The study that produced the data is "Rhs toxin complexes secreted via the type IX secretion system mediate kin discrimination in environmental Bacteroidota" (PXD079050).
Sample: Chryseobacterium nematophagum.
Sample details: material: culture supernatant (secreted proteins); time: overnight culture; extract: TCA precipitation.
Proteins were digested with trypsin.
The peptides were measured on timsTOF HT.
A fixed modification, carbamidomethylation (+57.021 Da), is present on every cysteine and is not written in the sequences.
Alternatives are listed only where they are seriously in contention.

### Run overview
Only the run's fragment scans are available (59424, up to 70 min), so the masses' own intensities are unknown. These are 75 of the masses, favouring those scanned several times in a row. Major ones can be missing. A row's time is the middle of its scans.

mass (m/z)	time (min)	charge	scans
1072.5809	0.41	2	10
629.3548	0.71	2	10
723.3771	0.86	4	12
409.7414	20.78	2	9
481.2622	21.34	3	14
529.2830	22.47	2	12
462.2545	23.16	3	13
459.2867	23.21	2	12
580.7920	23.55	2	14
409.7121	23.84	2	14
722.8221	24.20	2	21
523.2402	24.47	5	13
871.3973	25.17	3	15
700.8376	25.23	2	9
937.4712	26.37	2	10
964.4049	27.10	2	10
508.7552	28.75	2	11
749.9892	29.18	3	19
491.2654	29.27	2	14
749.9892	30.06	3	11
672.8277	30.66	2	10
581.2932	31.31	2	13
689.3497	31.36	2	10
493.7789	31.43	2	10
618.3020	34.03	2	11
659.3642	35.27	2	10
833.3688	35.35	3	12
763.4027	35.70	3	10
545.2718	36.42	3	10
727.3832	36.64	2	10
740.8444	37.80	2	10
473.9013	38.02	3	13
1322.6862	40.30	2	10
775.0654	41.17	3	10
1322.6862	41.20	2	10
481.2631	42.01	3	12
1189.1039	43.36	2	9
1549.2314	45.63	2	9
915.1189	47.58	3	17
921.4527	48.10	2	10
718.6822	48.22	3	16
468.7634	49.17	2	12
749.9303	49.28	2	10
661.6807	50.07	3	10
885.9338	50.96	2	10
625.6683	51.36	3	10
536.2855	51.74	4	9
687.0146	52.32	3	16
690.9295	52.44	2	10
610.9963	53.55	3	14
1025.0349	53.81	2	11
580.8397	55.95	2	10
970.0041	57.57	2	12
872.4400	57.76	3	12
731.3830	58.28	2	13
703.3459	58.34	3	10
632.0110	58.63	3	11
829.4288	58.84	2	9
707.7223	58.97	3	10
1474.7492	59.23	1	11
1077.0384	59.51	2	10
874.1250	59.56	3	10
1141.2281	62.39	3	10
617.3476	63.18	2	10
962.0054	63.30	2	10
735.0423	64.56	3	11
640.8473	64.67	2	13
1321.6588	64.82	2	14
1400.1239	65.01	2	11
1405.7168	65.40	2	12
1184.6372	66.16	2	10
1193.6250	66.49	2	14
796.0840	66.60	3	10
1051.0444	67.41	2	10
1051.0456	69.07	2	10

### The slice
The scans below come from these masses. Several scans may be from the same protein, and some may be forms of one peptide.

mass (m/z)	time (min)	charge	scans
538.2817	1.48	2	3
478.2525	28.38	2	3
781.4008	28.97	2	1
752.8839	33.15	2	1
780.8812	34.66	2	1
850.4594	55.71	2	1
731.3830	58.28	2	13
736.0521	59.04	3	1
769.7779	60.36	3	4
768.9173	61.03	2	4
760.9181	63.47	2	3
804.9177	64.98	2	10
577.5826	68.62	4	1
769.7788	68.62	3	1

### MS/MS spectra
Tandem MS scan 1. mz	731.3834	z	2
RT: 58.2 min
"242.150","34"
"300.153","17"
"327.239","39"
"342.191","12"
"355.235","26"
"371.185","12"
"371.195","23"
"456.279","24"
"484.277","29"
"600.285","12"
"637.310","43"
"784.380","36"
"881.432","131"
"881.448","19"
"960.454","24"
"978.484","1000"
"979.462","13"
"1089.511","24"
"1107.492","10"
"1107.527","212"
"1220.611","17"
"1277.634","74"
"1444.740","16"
Peak assignments:
| m/z | ion |
|---|---|
| 637.310 | y4 |
| 784.380 | y5 +F |
| 881.432 | y6 +P |
| 978.484 | y7 +P |
| 1107.527 | y8 +E |
| 1220.611 | y9 +I |
| 1277.634 | y10 +G |
| 242.150 | b3 +ALG |
| 355.235 | b4 +I |
| 484.277 | b5 +E |
| 1089.511 | y8-H2O |
| 327.239 | a4 |
| 456.279 | a5 |
| 300.153 | internal-GIE |
Top hit: ALGIEPPFFWER
Posterior probability: 99%
Lower-ranked matches: none
Source protein: Damage-inducible protein DinB (D1632_06835, A0A3M7LCU8)

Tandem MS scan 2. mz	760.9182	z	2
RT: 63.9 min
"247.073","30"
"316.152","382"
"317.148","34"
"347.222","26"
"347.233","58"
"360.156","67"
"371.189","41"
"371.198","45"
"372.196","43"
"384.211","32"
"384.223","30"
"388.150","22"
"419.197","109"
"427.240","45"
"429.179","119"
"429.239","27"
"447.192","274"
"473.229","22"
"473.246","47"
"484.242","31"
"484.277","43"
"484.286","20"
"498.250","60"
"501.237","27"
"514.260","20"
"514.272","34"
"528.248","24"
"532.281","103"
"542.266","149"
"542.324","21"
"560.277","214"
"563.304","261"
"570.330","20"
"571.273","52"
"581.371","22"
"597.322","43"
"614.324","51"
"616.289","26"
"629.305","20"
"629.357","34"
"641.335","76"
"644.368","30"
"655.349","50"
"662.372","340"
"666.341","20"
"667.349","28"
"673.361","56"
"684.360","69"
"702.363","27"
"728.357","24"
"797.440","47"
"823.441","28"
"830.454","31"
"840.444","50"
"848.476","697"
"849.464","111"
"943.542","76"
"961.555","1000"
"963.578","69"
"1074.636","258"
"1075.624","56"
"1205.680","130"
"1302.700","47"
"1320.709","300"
Peak assignments:
| m/z | ion |
|---|---|
| 347.233 | y3 +SIK |
| 563.304 | y5 +SE |
| 662.372 | y6 +V |
| 848.476 | y8 +SV |
| 961.555 | y9 +L |
| 1074.636 | y10 +I |
| 1205.680 | y11 +M |
| 1320.709 | y12 +D |
| 316.152 | b3 +SID |
| 447.192 | b4 +M |
| 560.277 | b5 +I |
| 673.361 | b6 +L |
| 644.368 | y6-H2O |
| 830.454 | y8-H2O |
| 943.542 | y9-H2O |
| 1302.700 | y12-H2O |
| 429.179 | b4-H2O |
| 542.266 | b5-H2O |
| 655.349 | b6-H2O |
| 419.197 | a4 |
| 532.281 | a5 |
| 247.073 | internal-DM |
| 473.246 | internal-IDMI |
Top hit: SIDMILSVVSESIK
Posterior probability: 99%
Lower-ranked matches: none
Source protein: Small ribosomal subunit protein uS2 (rpsB, A0A3M7TK52)

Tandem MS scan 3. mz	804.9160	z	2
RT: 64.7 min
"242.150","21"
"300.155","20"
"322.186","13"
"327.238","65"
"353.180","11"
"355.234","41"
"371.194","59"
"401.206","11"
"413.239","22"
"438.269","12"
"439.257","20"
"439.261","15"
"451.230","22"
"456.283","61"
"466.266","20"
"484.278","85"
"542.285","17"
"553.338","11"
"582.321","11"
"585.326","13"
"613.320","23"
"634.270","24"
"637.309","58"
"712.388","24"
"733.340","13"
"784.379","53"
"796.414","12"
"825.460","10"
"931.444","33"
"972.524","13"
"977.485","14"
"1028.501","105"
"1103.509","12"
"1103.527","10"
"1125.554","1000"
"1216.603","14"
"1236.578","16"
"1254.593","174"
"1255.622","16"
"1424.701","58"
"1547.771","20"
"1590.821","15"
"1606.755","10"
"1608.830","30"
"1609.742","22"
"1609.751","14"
Relative to scan 1, the neutral mass is about 147.07 Da heavier. The peaks in common include scan 1's b3, b4 and b5. Moved by the same mass: that scan's y4 to 784.379 (y5 here), y5 to 931.444 (y6 here), y6 to 1028.501 (y7 here), y7 to 1125.554 (y8 here), y8 to 1254.593 (y9 here).
Peak assignments:
| m/z | ion |
|---|---|
| 322.186 | y2 +RF |
| 451.230 | y3 +E |
| 637.309 | y4 +W |
| 784.379 | y5 +F |
| 931.444 | y6 +F |
| 1028.501 | y7 +P |
| 1125.554 | y8 +P |
| 1254.593 | y9 +E |
| 1424.701 | y11 +GI |
| 242.150 | b3 +ALG |
| 355.234 | b4 +I |
| 484.278 | b5 +E |
| 825.460 | b8 +PPF |
| 972.524 | b9 +F |
| 1236.578 | y9-H2O |
| 466.266 | b5-H2O |
| 327.238 | a4 |
| 456.283 | a5 |
| 1608.830 | parent |
| 300.155 | internal-GIE |
| 413.239 | internal-LGIE |
Top hit: ALGIEPPFFWERF
Posterior probability: 99%
Lower-ranked matches: none
Source protein: Damage-inducible protein DinB (D1632_06835, A0A3M7LCU8)

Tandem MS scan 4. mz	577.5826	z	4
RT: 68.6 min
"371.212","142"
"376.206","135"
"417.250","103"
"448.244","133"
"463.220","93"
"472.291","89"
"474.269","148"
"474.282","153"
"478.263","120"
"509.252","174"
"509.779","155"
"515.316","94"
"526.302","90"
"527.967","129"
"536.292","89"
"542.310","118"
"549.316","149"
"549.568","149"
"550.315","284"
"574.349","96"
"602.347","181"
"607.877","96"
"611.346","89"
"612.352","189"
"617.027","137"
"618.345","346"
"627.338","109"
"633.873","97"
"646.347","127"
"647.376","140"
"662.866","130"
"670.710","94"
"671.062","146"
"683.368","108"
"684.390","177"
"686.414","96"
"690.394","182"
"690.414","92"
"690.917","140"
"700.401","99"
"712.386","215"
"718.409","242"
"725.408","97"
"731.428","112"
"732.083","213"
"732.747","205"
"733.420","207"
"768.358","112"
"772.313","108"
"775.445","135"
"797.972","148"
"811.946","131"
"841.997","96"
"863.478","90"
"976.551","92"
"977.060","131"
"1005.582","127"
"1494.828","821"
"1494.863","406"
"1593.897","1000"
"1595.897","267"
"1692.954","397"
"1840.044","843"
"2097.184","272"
Peak assignments:
| m/z | ion |
|---|---|
| 448.244 | y4 |
| 618.345 | y6 +AV |
| 731.428 | y7 +I |
| 633.873 | y11 2+ |
| 690.414 | y12 2+ +I |
| 1494.828 | y13 +D |
| 1593.897 | y14 +V |
| 1692.954 | y15 +V |
| 1840.044 | y16 +F |
| 1005.582 | y18 2+ +AV |
| 670.710 | y18 3+ |
| 2097.184 | y19 +S |
| 732.083 | y20 3+ +P |
| 549.316 | y20 4+ |
| 526.302 | b14 3+ |
| 647.376 | b12-NH3 2+ |
| 417.250 | internal-AVFV |
| 549.568 | y20 4+ iso1 |
| 690.917 | y12 2+ iso1 |
Top hit: LPSAVFVVDILREHIAVTEAK
Posterior probability: 99%
Lower-ranked matches: none
Source protein: Small ribosomal subunit protein uS2 (rpsB, A0A3M7TK52)

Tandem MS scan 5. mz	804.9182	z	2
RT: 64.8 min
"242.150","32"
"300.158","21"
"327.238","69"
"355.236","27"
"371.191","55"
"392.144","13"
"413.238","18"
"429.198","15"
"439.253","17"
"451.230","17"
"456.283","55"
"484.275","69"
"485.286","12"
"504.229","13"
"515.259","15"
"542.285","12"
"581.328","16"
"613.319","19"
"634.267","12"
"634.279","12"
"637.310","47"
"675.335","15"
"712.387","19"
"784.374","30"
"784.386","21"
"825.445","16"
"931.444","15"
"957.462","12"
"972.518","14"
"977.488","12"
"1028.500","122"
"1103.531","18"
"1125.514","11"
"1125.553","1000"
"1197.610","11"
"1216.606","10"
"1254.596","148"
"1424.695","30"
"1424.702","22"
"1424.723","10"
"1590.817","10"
The same precursor as scan 3 and at about the same time. Recurring here: scan 3's y3, y4, y5, y6, y7, y8, y9 and y11.
Peak assignments:
| m/z | ion |
|---|---|
| 451.230 | y3 +ERF |
| 637.310 | y4 +W |
| 784.374 | y5 +F |
| 931.444 | y6 +F |
| 1028.500 | y7 +P |
| 1125.553 | y8 +P |
| 1254.596 | y9 +E |
| 1424.702 | y11 +GI |
| 242.150 | b3 +ALG |
| 355.236 | b4 +I |
| 484.275 | b5 +E |
| 581.328 | b6 +P |
| 825.445 | b8 +PF |
| 972.518 | b9 +F |
| 675.335 | y10-H2O 2+ |
| 327.238 | a4 |
| 456.283 | a5 |
| 300.158 | internal-GIE |
| 413.238 | internal-LGIE |
Top hit: ALGIEPPFFWERF
Posterior probability: 99%
Lower-ranked matches: none
Source protein: Damage-inducible protein DinB (D1632_06835, A0A3M7LCU8)

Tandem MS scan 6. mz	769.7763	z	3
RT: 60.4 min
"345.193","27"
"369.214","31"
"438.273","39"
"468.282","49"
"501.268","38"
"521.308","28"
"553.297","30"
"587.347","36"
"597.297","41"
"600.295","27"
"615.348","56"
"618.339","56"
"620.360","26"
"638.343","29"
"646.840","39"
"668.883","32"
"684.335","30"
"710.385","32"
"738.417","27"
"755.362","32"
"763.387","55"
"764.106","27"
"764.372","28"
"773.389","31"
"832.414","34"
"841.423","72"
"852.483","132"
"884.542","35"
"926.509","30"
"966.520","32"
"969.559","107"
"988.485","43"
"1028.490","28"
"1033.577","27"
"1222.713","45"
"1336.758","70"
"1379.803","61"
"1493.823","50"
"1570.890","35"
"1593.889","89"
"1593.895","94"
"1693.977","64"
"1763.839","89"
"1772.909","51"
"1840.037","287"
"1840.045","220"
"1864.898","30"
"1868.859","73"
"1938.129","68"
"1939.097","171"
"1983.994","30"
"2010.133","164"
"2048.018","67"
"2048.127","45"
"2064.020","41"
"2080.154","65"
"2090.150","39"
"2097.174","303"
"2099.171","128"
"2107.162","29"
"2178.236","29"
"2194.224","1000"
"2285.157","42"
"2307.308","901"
Same neutral mass as scan 4, in a different charge state, but 8 min earlier. The peaks in common include scan 4's y6, y14, y16 and y19.
Peak assignments:
| m/z | ion |
|---|---|
| 618.339 | y6 |
| 1379.803 | y12 |
| 1593.895 | y14 +VD |
| 1840.037 | y16 +FV |
| 1939.097 | y17 +V |
| 2010.133 | y18 +A |
| 2097.174 | y19 +S |
| 2194.224 | y20 +P |
| 369.214 | b4 |
| 468.282 | b5 +V |
| 615.348 | b6 +F |
| 2090.150 | b19 |
| 2080.154 | y19-NH3 |
| 764.106 | parent-NH3 3+ |
| 2307.308 | parent |
Top hit: LPSAVFVVDILREHIAVTEAK
Posterior probability: 99%
Lower-ranked matches: none
Source protein: Small ribosomal subunit protein uS2 (rpsB, A0A3M7TK52)

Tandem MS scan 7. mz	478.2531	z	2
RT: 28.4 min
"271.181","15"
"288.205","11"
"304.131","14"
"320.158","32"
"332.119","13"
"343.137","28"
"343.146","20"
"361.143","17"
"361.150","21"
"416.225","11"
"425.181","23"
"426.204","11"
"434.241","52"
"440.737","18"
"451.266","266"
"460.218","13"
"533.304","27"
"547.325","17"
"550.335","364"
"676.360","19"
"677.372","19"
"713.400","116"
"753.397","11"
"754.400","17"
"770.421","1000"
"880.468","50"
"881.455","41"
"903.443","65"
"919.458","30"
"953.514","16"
Peak assignments:
| m/z | ion |
|---|---|
| 288.205 | y2 +LR |
| 451.266 | y3 +Y |
| 550.335 | y4 +V |
| 713.400 | y5 +Y |
| 770.421 | y6 +G |
| 271.181 | y2-NH3 |
| 434.241 | y3-NH3 |
| 533.304 | y4-NH3 |
| 753.397 | y6-NH3 |
| 881.455 | y7-NH3 |
| 320.158 | internal-GYV |
| 426.204 | internal-YVY |
Top hit: GQGYVYLR
Posterior probability: 99%
Lower-ranked matches: none
Source protein: Damage-inducible protein DinB (D1632_06835, A0A3M7LCU8)

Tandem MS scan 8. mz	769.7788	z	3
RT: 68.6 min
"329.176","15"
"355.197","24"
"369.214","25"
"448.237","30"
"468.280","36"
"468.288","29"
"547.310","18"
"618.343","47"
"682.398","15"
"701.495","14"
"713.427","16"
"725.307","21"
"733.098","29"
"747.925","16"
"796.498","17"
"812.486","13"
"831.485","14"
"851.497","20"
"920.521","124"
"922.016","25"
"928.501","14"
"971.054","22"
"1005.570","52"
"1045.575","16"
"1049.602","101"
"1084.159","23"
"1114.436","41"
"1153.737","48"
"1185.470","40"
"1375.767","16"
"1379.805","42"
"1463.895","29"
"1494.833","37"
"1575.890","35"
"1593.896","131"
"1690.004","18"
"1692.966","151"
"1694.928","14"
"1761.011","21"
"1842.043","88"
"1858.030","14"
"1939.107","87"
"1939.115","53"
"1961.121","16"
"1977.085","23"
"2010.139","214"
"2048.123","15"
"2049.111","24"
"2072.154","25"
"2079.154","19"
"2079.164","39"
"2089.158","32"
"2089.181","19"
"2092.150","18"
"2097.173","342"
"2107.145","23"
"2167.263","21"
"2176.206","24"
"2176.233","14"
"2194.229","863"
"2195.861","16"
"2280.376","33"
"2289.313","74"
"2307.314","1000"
Same precursor as scan 6, but 8 min later. Recurring here: that scan's b5, y6, y12, y14, y17, y18, y19 and y20.
Peak assignments:
| m/z | ion |
|---|---|
| 448.237 | y4 |
| 547.310 | y5 +V |
| 618.343 | y6 +A |
| 1379.805 | y12 |
| 1494.833 | y13 +D |
| 747.925 | y13 2+ |
| 1593.896 | y14 +V |
| 1692.966 | y15 +V |
| 920.521 | y16 2+ +F |
| 1939.107 | y17 +V |
| 2010.139 | y18 +A |
| 1005.570 | y18 2+ |
| 2097.173 | y19 +S |
| 2194.229 | y20 +P |
| 369.214 | b4 |
| 468.280 | b5 +V |
| 1761.011 | b16 |
| 1961.121 | b18 +VT |
| 1045.575 | b19 2+ +E |
| 713.427 | y7-H2O |
| 1575.890 | y14-H2O |
| 2079.164 | y19-H2O |
| 2176.206 | y20-H2O |
| 1842.043 | b17-H2O |
| 922.016 | b17-NH3 2+ |
| 2072.154 | b19-H2O |
| 2307.314 | parent |
| 355.197 | internal-PSAV |
Top hit: LPSAVFVVDILREHIAVTEAK
Posterior probability: 99%
Lower-ranked matches: none
Source protein: Small ribosomal subunit protein uS2 (rpsB, A0A3M7TK52)

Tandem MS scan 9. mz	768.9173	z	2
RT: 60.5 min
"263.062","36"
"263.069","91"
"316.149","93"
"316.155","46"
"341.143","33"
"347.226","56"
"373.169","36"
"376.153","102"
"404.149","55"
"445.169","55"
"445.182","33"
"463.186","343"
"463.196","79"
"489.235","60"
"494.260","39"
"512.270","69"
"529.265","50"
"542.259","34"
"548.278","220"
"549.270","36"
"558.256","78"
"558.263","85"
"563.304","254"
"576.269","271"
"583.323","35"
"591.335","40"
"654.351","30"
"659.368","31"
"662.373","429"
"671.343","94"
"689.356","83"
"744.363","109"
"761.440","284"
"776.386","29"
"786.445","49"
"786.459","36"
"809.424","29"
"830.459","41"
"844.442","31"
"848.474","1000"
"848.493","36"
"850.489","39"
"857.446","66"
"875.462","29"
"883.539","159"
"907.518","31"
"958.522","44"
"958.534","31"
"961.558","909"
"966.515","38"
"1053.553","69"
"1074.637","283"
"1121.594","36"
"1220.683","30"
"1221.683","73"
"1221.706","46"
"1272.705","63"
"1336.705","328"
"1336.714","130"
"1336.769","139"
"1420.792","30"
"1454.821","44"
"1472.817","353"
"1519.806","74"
Against scan 2, this peptide measures about 16.00 Da heavier. Recurring here: scan 2's b3, y3, y5, y6, y8, y9 and y10. Shifted by that mass: scan 2's b4 to 463.186, b5 to 576.269, b6 to 689.356, y11 to 1221.683, y12 to 1336.705.
Peak assignments:
| m/z | ion |
|---|---|
| 347.226 | y3 +SIK |
| 563.304 | y5 +SE |
| 662.373 | y6 +V |
| 761.440 | y7 +V |
| 848.474 | y8 +S |
| 961.558 | y9 +L |
| 1074.637 | y10 +I |
| 1221.683 | y11 +M[+15.9949] |
| 1336.705 | y12 +D |
| 316.149 | b3 +SID |
| 463.186 | b4 +M[+15.9949] |
| 576.269 | b5 +I |
| 689.356 | b6 +L |
| 776.386 | b7 +S |
| 875.462 | b8 +V |
| 830.459 | y8-H2O |
| 1272.705 | y12-CH4SO |
| 512.270 | b5-CH4SO |
| 558.256 | b5-H2O |
| 671.343 | b6-H2O |
| 857.446 | b8-H2O |
| 548.278 | a5 |
| 263.069 | internal-DM[+15.9949] |
| 376.153 | internal-IDM[+15.9949] |
| 489.235 | internal-IDM[+15.9949]I |
Top hit: SIDM[+15.9949]ILSVVSESIK
Posterior probability: 99%
Lower-ranked matches: none
Source protein: Small ribosomal subunit protein uS2 (rpsB, A0A3M7TK52)

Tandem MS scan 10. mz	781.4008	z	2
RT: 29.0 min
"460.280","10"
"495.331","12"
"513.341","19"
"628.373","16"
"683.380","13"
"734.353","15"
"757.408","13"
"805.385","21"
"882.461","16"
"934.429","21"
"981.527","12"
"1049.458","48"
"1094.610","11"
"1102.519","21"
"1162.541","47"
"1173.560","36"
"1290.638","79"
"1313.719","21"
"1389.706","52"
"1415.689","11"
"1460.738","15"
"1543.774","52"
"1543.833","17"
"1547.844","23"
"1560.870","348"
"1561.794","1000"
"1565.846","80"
Peak assignments:
| m/z | ion |
|---|---|
| 460.280 | y4 |
| 734.353 | y6 +CN |
| 805.385 | y7 +A |
| 934.429 | y8 +E |
| 1049.458 | y9 +D |
| 1162.541 | y10 +L |
| 1290.638 | y11 +K |
| 1389.706 | y12 +V |
| 1460.738 | y13 +A |
| 513.341 | b5 |
| 628.373 | b6 +D |
| 757.408 | b7 +E |
| 1102.519 | b10 +ACN |
| 1173.560 | b11 +A |
| 1415.689 | b13 +LE |
| 495.331 | b5-H2O |
| 1561.794 | parent |
Top hit: TAVKLDEACNALEK
Posterior probability: 99%
Lower-ranked matches: none
Source protein: Small ribosomal subunit protein uS2 (rpsB, A0A3M7TK52)

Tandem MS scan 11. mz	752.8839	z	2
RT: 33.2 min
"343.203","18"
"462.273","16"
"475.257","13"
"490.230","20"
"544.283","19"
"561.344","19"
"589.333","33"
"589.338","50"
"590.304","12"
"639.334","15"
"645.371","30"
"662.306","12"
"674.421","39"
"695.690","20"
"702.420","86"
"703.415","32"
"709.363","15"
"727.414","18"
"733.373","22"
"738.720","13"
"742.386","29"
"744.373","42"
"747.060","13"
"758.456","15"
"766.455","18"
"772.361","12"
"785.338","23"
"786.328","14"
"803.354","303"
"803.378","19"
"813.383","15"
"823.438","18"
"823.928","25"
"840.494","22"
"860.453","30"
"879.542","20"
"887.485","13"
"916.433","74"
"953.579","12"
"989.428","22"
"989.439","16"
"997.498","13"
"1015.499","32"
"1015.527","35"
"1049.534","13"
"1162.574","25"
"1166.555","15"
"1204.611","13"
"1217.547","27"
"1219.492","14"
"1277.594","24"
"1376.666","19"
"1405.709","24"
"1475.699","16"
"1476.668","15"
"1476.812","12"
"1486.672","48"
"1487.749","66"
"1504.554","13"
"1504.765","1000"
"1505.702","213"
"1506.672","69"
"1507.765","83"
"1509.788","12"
Peak assignments:
| m/z | ion |
|---|---|
| 803.354 | y8 |
| 916.433 | y9 +I |
| 1015.499 | y10 +V |
| 1162.574 | y11 +F |
| 1277.594 | y12 +D |
| 1376.666 | y13 +V |
| 343.203 | b3 +KVD |
| 589.333 | b5 +FV |
| 702.420 | b6 +I |
| 785.338 | y8-H2O |
| 786.328 | y8-NH3 |
| 997.498 | y10-H2O |
| 674.421 | a6 |
| 744.373 | parent-NH3 2+ |
| 1504.765 | parent |
| 475.257 | internal-DFVI |
Top hit: KVDFVIPGNDDASK
Posterior probability: 90%
Lower-ranked matches: none
Source protein: Small ribosomal subunit protein uS2 (rpsB, A0A3M7TK52)

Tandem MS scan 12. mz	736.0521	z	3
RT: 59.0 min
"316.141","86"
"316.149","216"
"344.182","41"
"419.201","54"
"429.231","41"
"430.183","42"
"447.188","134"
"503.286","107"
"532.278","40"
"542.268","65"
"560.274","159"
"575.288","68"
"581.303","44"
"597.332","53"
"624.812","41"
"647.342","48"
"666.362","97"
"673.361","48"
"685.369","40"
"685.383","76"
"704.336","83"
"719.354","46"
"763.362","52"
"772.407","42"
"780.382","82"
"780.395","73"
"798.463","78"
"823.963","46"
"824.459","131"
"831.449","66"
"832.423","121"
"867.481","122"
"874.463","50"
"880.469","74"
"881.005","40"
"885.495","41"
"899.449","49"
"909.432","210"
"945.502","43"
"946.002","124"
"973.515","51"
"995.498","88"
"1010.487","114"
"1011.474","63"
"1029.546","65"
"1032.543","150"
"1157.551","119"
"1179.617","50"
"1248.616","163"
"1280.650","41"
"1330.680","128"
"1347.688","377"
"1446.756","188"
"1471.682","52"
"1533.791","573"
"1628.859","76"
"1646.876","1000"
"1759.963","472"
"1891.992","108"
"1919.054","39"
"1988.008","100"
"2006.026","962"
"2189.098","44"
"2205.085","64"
Against scan 2, this peptide measures about 685.31 Da heavier. The peaks in common include that scan's b3, b4, b5 and b6. Moved by the same mass: that scan's y3 to 1032.543 (y9 here), y5 to 1248.616 (y11 here), y6 to 1347.688 (y12 here), y8 to 1533.791 (y14 here), y9 to 1646.876 (y15 here).
Peak assignments:
| m/z | ion |
|---|---|
| 575.288 | y5 |
| 704.336 | y6 +E |
| 832.423 | y7 +K |
| 945.502 | y8 +I |
| 1032.543 | y9 +S |
| 581.303 | y10 2+ +E |
| 1248.616 | y11 +S |
| 624.812 | y11 2+ |
| 1347.688 | y12 +V |
| 1446.756 | y13 +V |
| 1533.791 | y14 +S |
| 1646.876 | y15 +L |
| 1759.963 | y16 +I |
| 880.469 | y16 2+ |
| 946.002 | y17 2+ +M |
| 2006.026 | y18 +D |
| 316.149 | b3 +SID |
| 447.188 | b4 +M |
| 560.274 | b5 +I |
| 673.361 | b6 +L |
| 1330.680 | y12-NH3 |
| 1628.859 | y15-H2O |
| 1988.008 | y18-H2O |
| 542.268 | b5-H2O |
| 532.278 | a5 |
Top hit: SIDMILSVVSESIKEGQSQR
Posterior probability: 99%
Lower-ranked matches: none
Source protein: Small ribosomal subunit protein uS2 (rpsB, A0A3M7TK52)

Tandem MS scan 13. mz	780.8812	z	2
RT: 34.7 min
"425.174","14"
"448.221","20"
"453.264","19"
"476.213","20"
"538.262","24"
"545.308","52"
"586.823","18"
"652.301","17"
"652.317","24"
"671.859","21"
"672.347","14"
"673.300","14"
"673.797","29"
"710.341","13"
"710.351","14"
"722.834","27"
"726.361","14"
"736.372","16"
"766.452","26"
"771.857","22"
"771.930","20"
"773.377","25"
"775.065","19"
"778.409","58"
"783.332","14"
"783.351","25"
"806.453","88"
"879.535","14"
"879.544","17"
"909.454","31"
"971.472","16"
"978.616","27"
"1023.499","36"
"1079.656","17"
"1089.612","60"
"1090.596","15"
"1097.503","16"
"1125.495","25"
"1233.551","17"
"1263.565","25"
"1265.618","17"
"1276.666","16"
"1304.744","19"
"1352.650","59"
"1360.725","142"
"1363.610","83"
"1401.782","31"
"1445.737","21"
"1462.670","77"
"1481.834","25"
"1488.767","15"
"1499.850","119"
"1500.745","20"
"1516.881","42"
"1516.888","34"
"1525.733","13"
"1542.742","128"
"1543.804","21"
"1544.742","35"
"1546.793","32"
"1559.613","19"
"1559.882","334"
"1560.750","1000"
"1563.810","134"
Peak assignments:
| m/z | ion |
|---|---|
| 778.409 | y6 |
| 909.454 | y7 +M |
| 1023.499 | y8 +N |
| 1265.618 | y10 +EL |
| 1352.650 | y11 +S |
| 425.174 | b4 |
| 538.262 | b5 +L |
| 652.301 | b6 +N |
| 783.351 | b7 +M |
| 771.857 | parent-H2O 2+ |
| 1560.750 | parent |
Top hit: HASELNMPYITER
Posterior probability: 90%
Lower-ranked matches: none
Source protein: Small ribosomal subunit protein uS2 (rpsB, A0A3M7TK52)

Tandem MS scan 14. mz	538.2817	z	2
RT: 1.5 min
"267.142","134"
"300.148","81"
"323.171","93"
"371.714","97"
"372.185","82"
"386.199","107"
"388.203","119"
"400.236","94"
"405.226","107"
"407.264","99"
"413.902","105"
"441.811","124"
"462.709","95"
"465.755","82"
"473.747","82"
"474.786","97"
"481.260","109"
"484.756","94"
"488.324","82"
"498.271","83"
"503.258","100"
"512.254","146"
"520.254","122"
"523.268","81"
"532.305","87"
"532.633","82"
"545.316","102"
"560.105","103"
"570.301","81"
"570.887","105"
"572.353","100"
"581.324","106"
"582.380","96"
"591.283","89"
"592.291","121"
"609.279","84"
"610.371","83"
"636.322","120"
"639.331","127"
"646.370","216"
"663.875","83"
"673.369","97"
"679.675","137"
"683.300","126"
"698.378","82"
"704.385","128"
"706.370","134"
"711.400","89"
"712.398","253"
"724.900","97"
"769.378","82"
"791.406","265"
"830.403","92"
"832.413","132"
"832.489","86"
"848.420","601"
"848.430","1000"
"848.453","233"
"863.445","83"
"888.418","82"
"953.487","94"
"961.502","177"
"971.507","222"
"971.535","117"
Peak assignments:
| m/z | ion |
|---|---|
| 405.226 | y3 +MVR |
| 520.254 | y4 +D |
| 591.283 | y5 +A |
| 704.385 | y6 +I |
| 791.406 | y7 +S |
| 848.430 | y8 +G |
| 961.502 | y9 +L |
| 481.260 | y9 2+ |
| 372.185 | b4 |
| 388.203 | y3-NH3 |
| 830.403 | y8-H2O |
| 267.142 | b3-H2O |
Top hit: NLGSIADMVR
Posterior probability: 99%
Lower-ranked matches: none
Source protein: Small ribosomal subunit protein uS2 (rpsB, A0A3M7TK52)

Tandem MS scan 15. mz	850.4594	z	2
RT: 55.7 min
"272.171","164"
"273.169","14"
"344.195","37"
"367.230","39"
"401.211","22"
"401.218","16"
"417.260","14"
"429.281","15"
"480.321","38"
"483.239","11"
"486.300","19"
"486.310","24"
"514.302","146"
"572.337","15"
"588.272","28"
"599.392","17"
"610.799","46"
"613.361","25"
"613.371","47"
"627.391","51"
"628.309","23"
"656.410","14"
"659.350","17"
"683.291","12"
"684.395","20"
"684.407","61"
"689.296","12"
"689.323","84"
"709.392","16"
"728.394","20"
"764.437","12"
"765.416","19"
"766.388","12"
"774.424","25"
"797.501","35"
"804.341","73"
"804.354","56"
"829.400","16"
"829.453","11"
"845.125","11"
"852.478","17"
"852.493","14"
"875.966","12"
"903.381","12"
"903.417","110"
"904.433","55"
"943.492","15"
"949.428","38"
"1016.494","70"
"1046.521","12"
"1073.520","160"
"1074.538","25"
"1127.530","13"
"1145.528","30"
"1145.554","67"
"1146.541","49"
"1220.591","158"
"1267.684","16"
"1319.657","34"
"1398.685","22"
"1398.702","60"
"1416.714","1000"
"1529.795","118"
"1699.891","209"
Peak assignments:
| m/z | ion |
|---|---|
| 272.171 | y2 +PR |
| 588.272 | y5 +NSD |
| 689.323 | y6 +T |
| 804.354 | y7 +D |
| 903.417 | y8 +V |
| 1016.494 | y9 +I |
| 1073.520 | y10 +G |
| 1220.591 | y11 +F |
| 610.799 | y11 2+ |
| 1319.657 | y12 +V |
| 1416.714 | y13 +P |
| 1529.795 | y14 +I |
| 480.321 | b5 |
| 627.391 | b6 +F |
| 684.407 | b7 +G |
| 797.501 | b8 +I |
| 1398.702 | y13-H2O |
| 599.392 | a6 |
| 656.410 | a7 |
| 1699.891 | parent |
| 344.195 | internal-PVF |
| 401.218 | internal-PVFG |
| 514.302 | internal-PVFGI |
| 613.371 | internal-PVFGIV |
Top hit: LGIPVFGIVDTNSDPR
Posterior probability: 99%
Lower-ranked matches: none
Source protein: Small ribosomal subunit protein uS2 (rpsB, A0A3M7TK52)

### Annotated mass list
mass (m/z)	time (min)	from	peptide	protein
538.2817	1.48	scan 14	NLGSIADMVR	rpsB
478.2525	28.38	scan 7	GQGYVYLR	Damage-inducible protein DinB (A0A3M7LCU8)
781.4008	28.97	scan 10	TAVKLDEACNALEK	rpsB
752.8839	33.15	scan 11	KVDFVIPGNDDASK	rpsB
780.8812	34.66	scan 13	HASELNMPYITER	rpsB
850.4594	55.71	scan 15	LGIPVFGIVDTNSDPR	rpsB
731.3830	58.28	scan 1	ALGIEPPFFWER	Damage-inducible protein DinB (A0A3M7LCU8)
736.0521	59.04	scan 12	SIDMILSVVSESIKEGQSQR	rpsB
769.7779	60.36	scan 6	LPSAVFVVDILREHIAVTEAK	rpsB
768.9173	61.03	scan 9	SIDM[+15.9949]ILSVVSESIK	rpsB
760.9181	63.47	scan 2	SIDMILSVVSESIK	rpsB
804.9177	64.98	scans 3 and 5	ALGIEPPFFWERF	Damage-inducible protein DinB (A0A3M7LCU8)
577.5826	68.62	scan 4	LPSAVFVVDILREHIAVTEAK	rpsB
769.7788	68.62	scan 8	LPSAVFVVDILREHIAVTEAK	rpsB

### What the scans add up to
- Scans 1, 3, 5 and 7: 3 peptides of Damage-inducible protein DinB (D1632_06835, A0A3M7LCU8). These scans cover residues 143-163 of its 163 residues.
- Scans 2, 4, 6, 8, 9, 10, 11, 12, 13, 14 and 15: 8 peptides of Small ribosomal subunit protein uS2 (rpsB, A0A3M7TK52). These scans cover residues 46-59, 83-95, 147-177 and 179-228 of its 253 residues.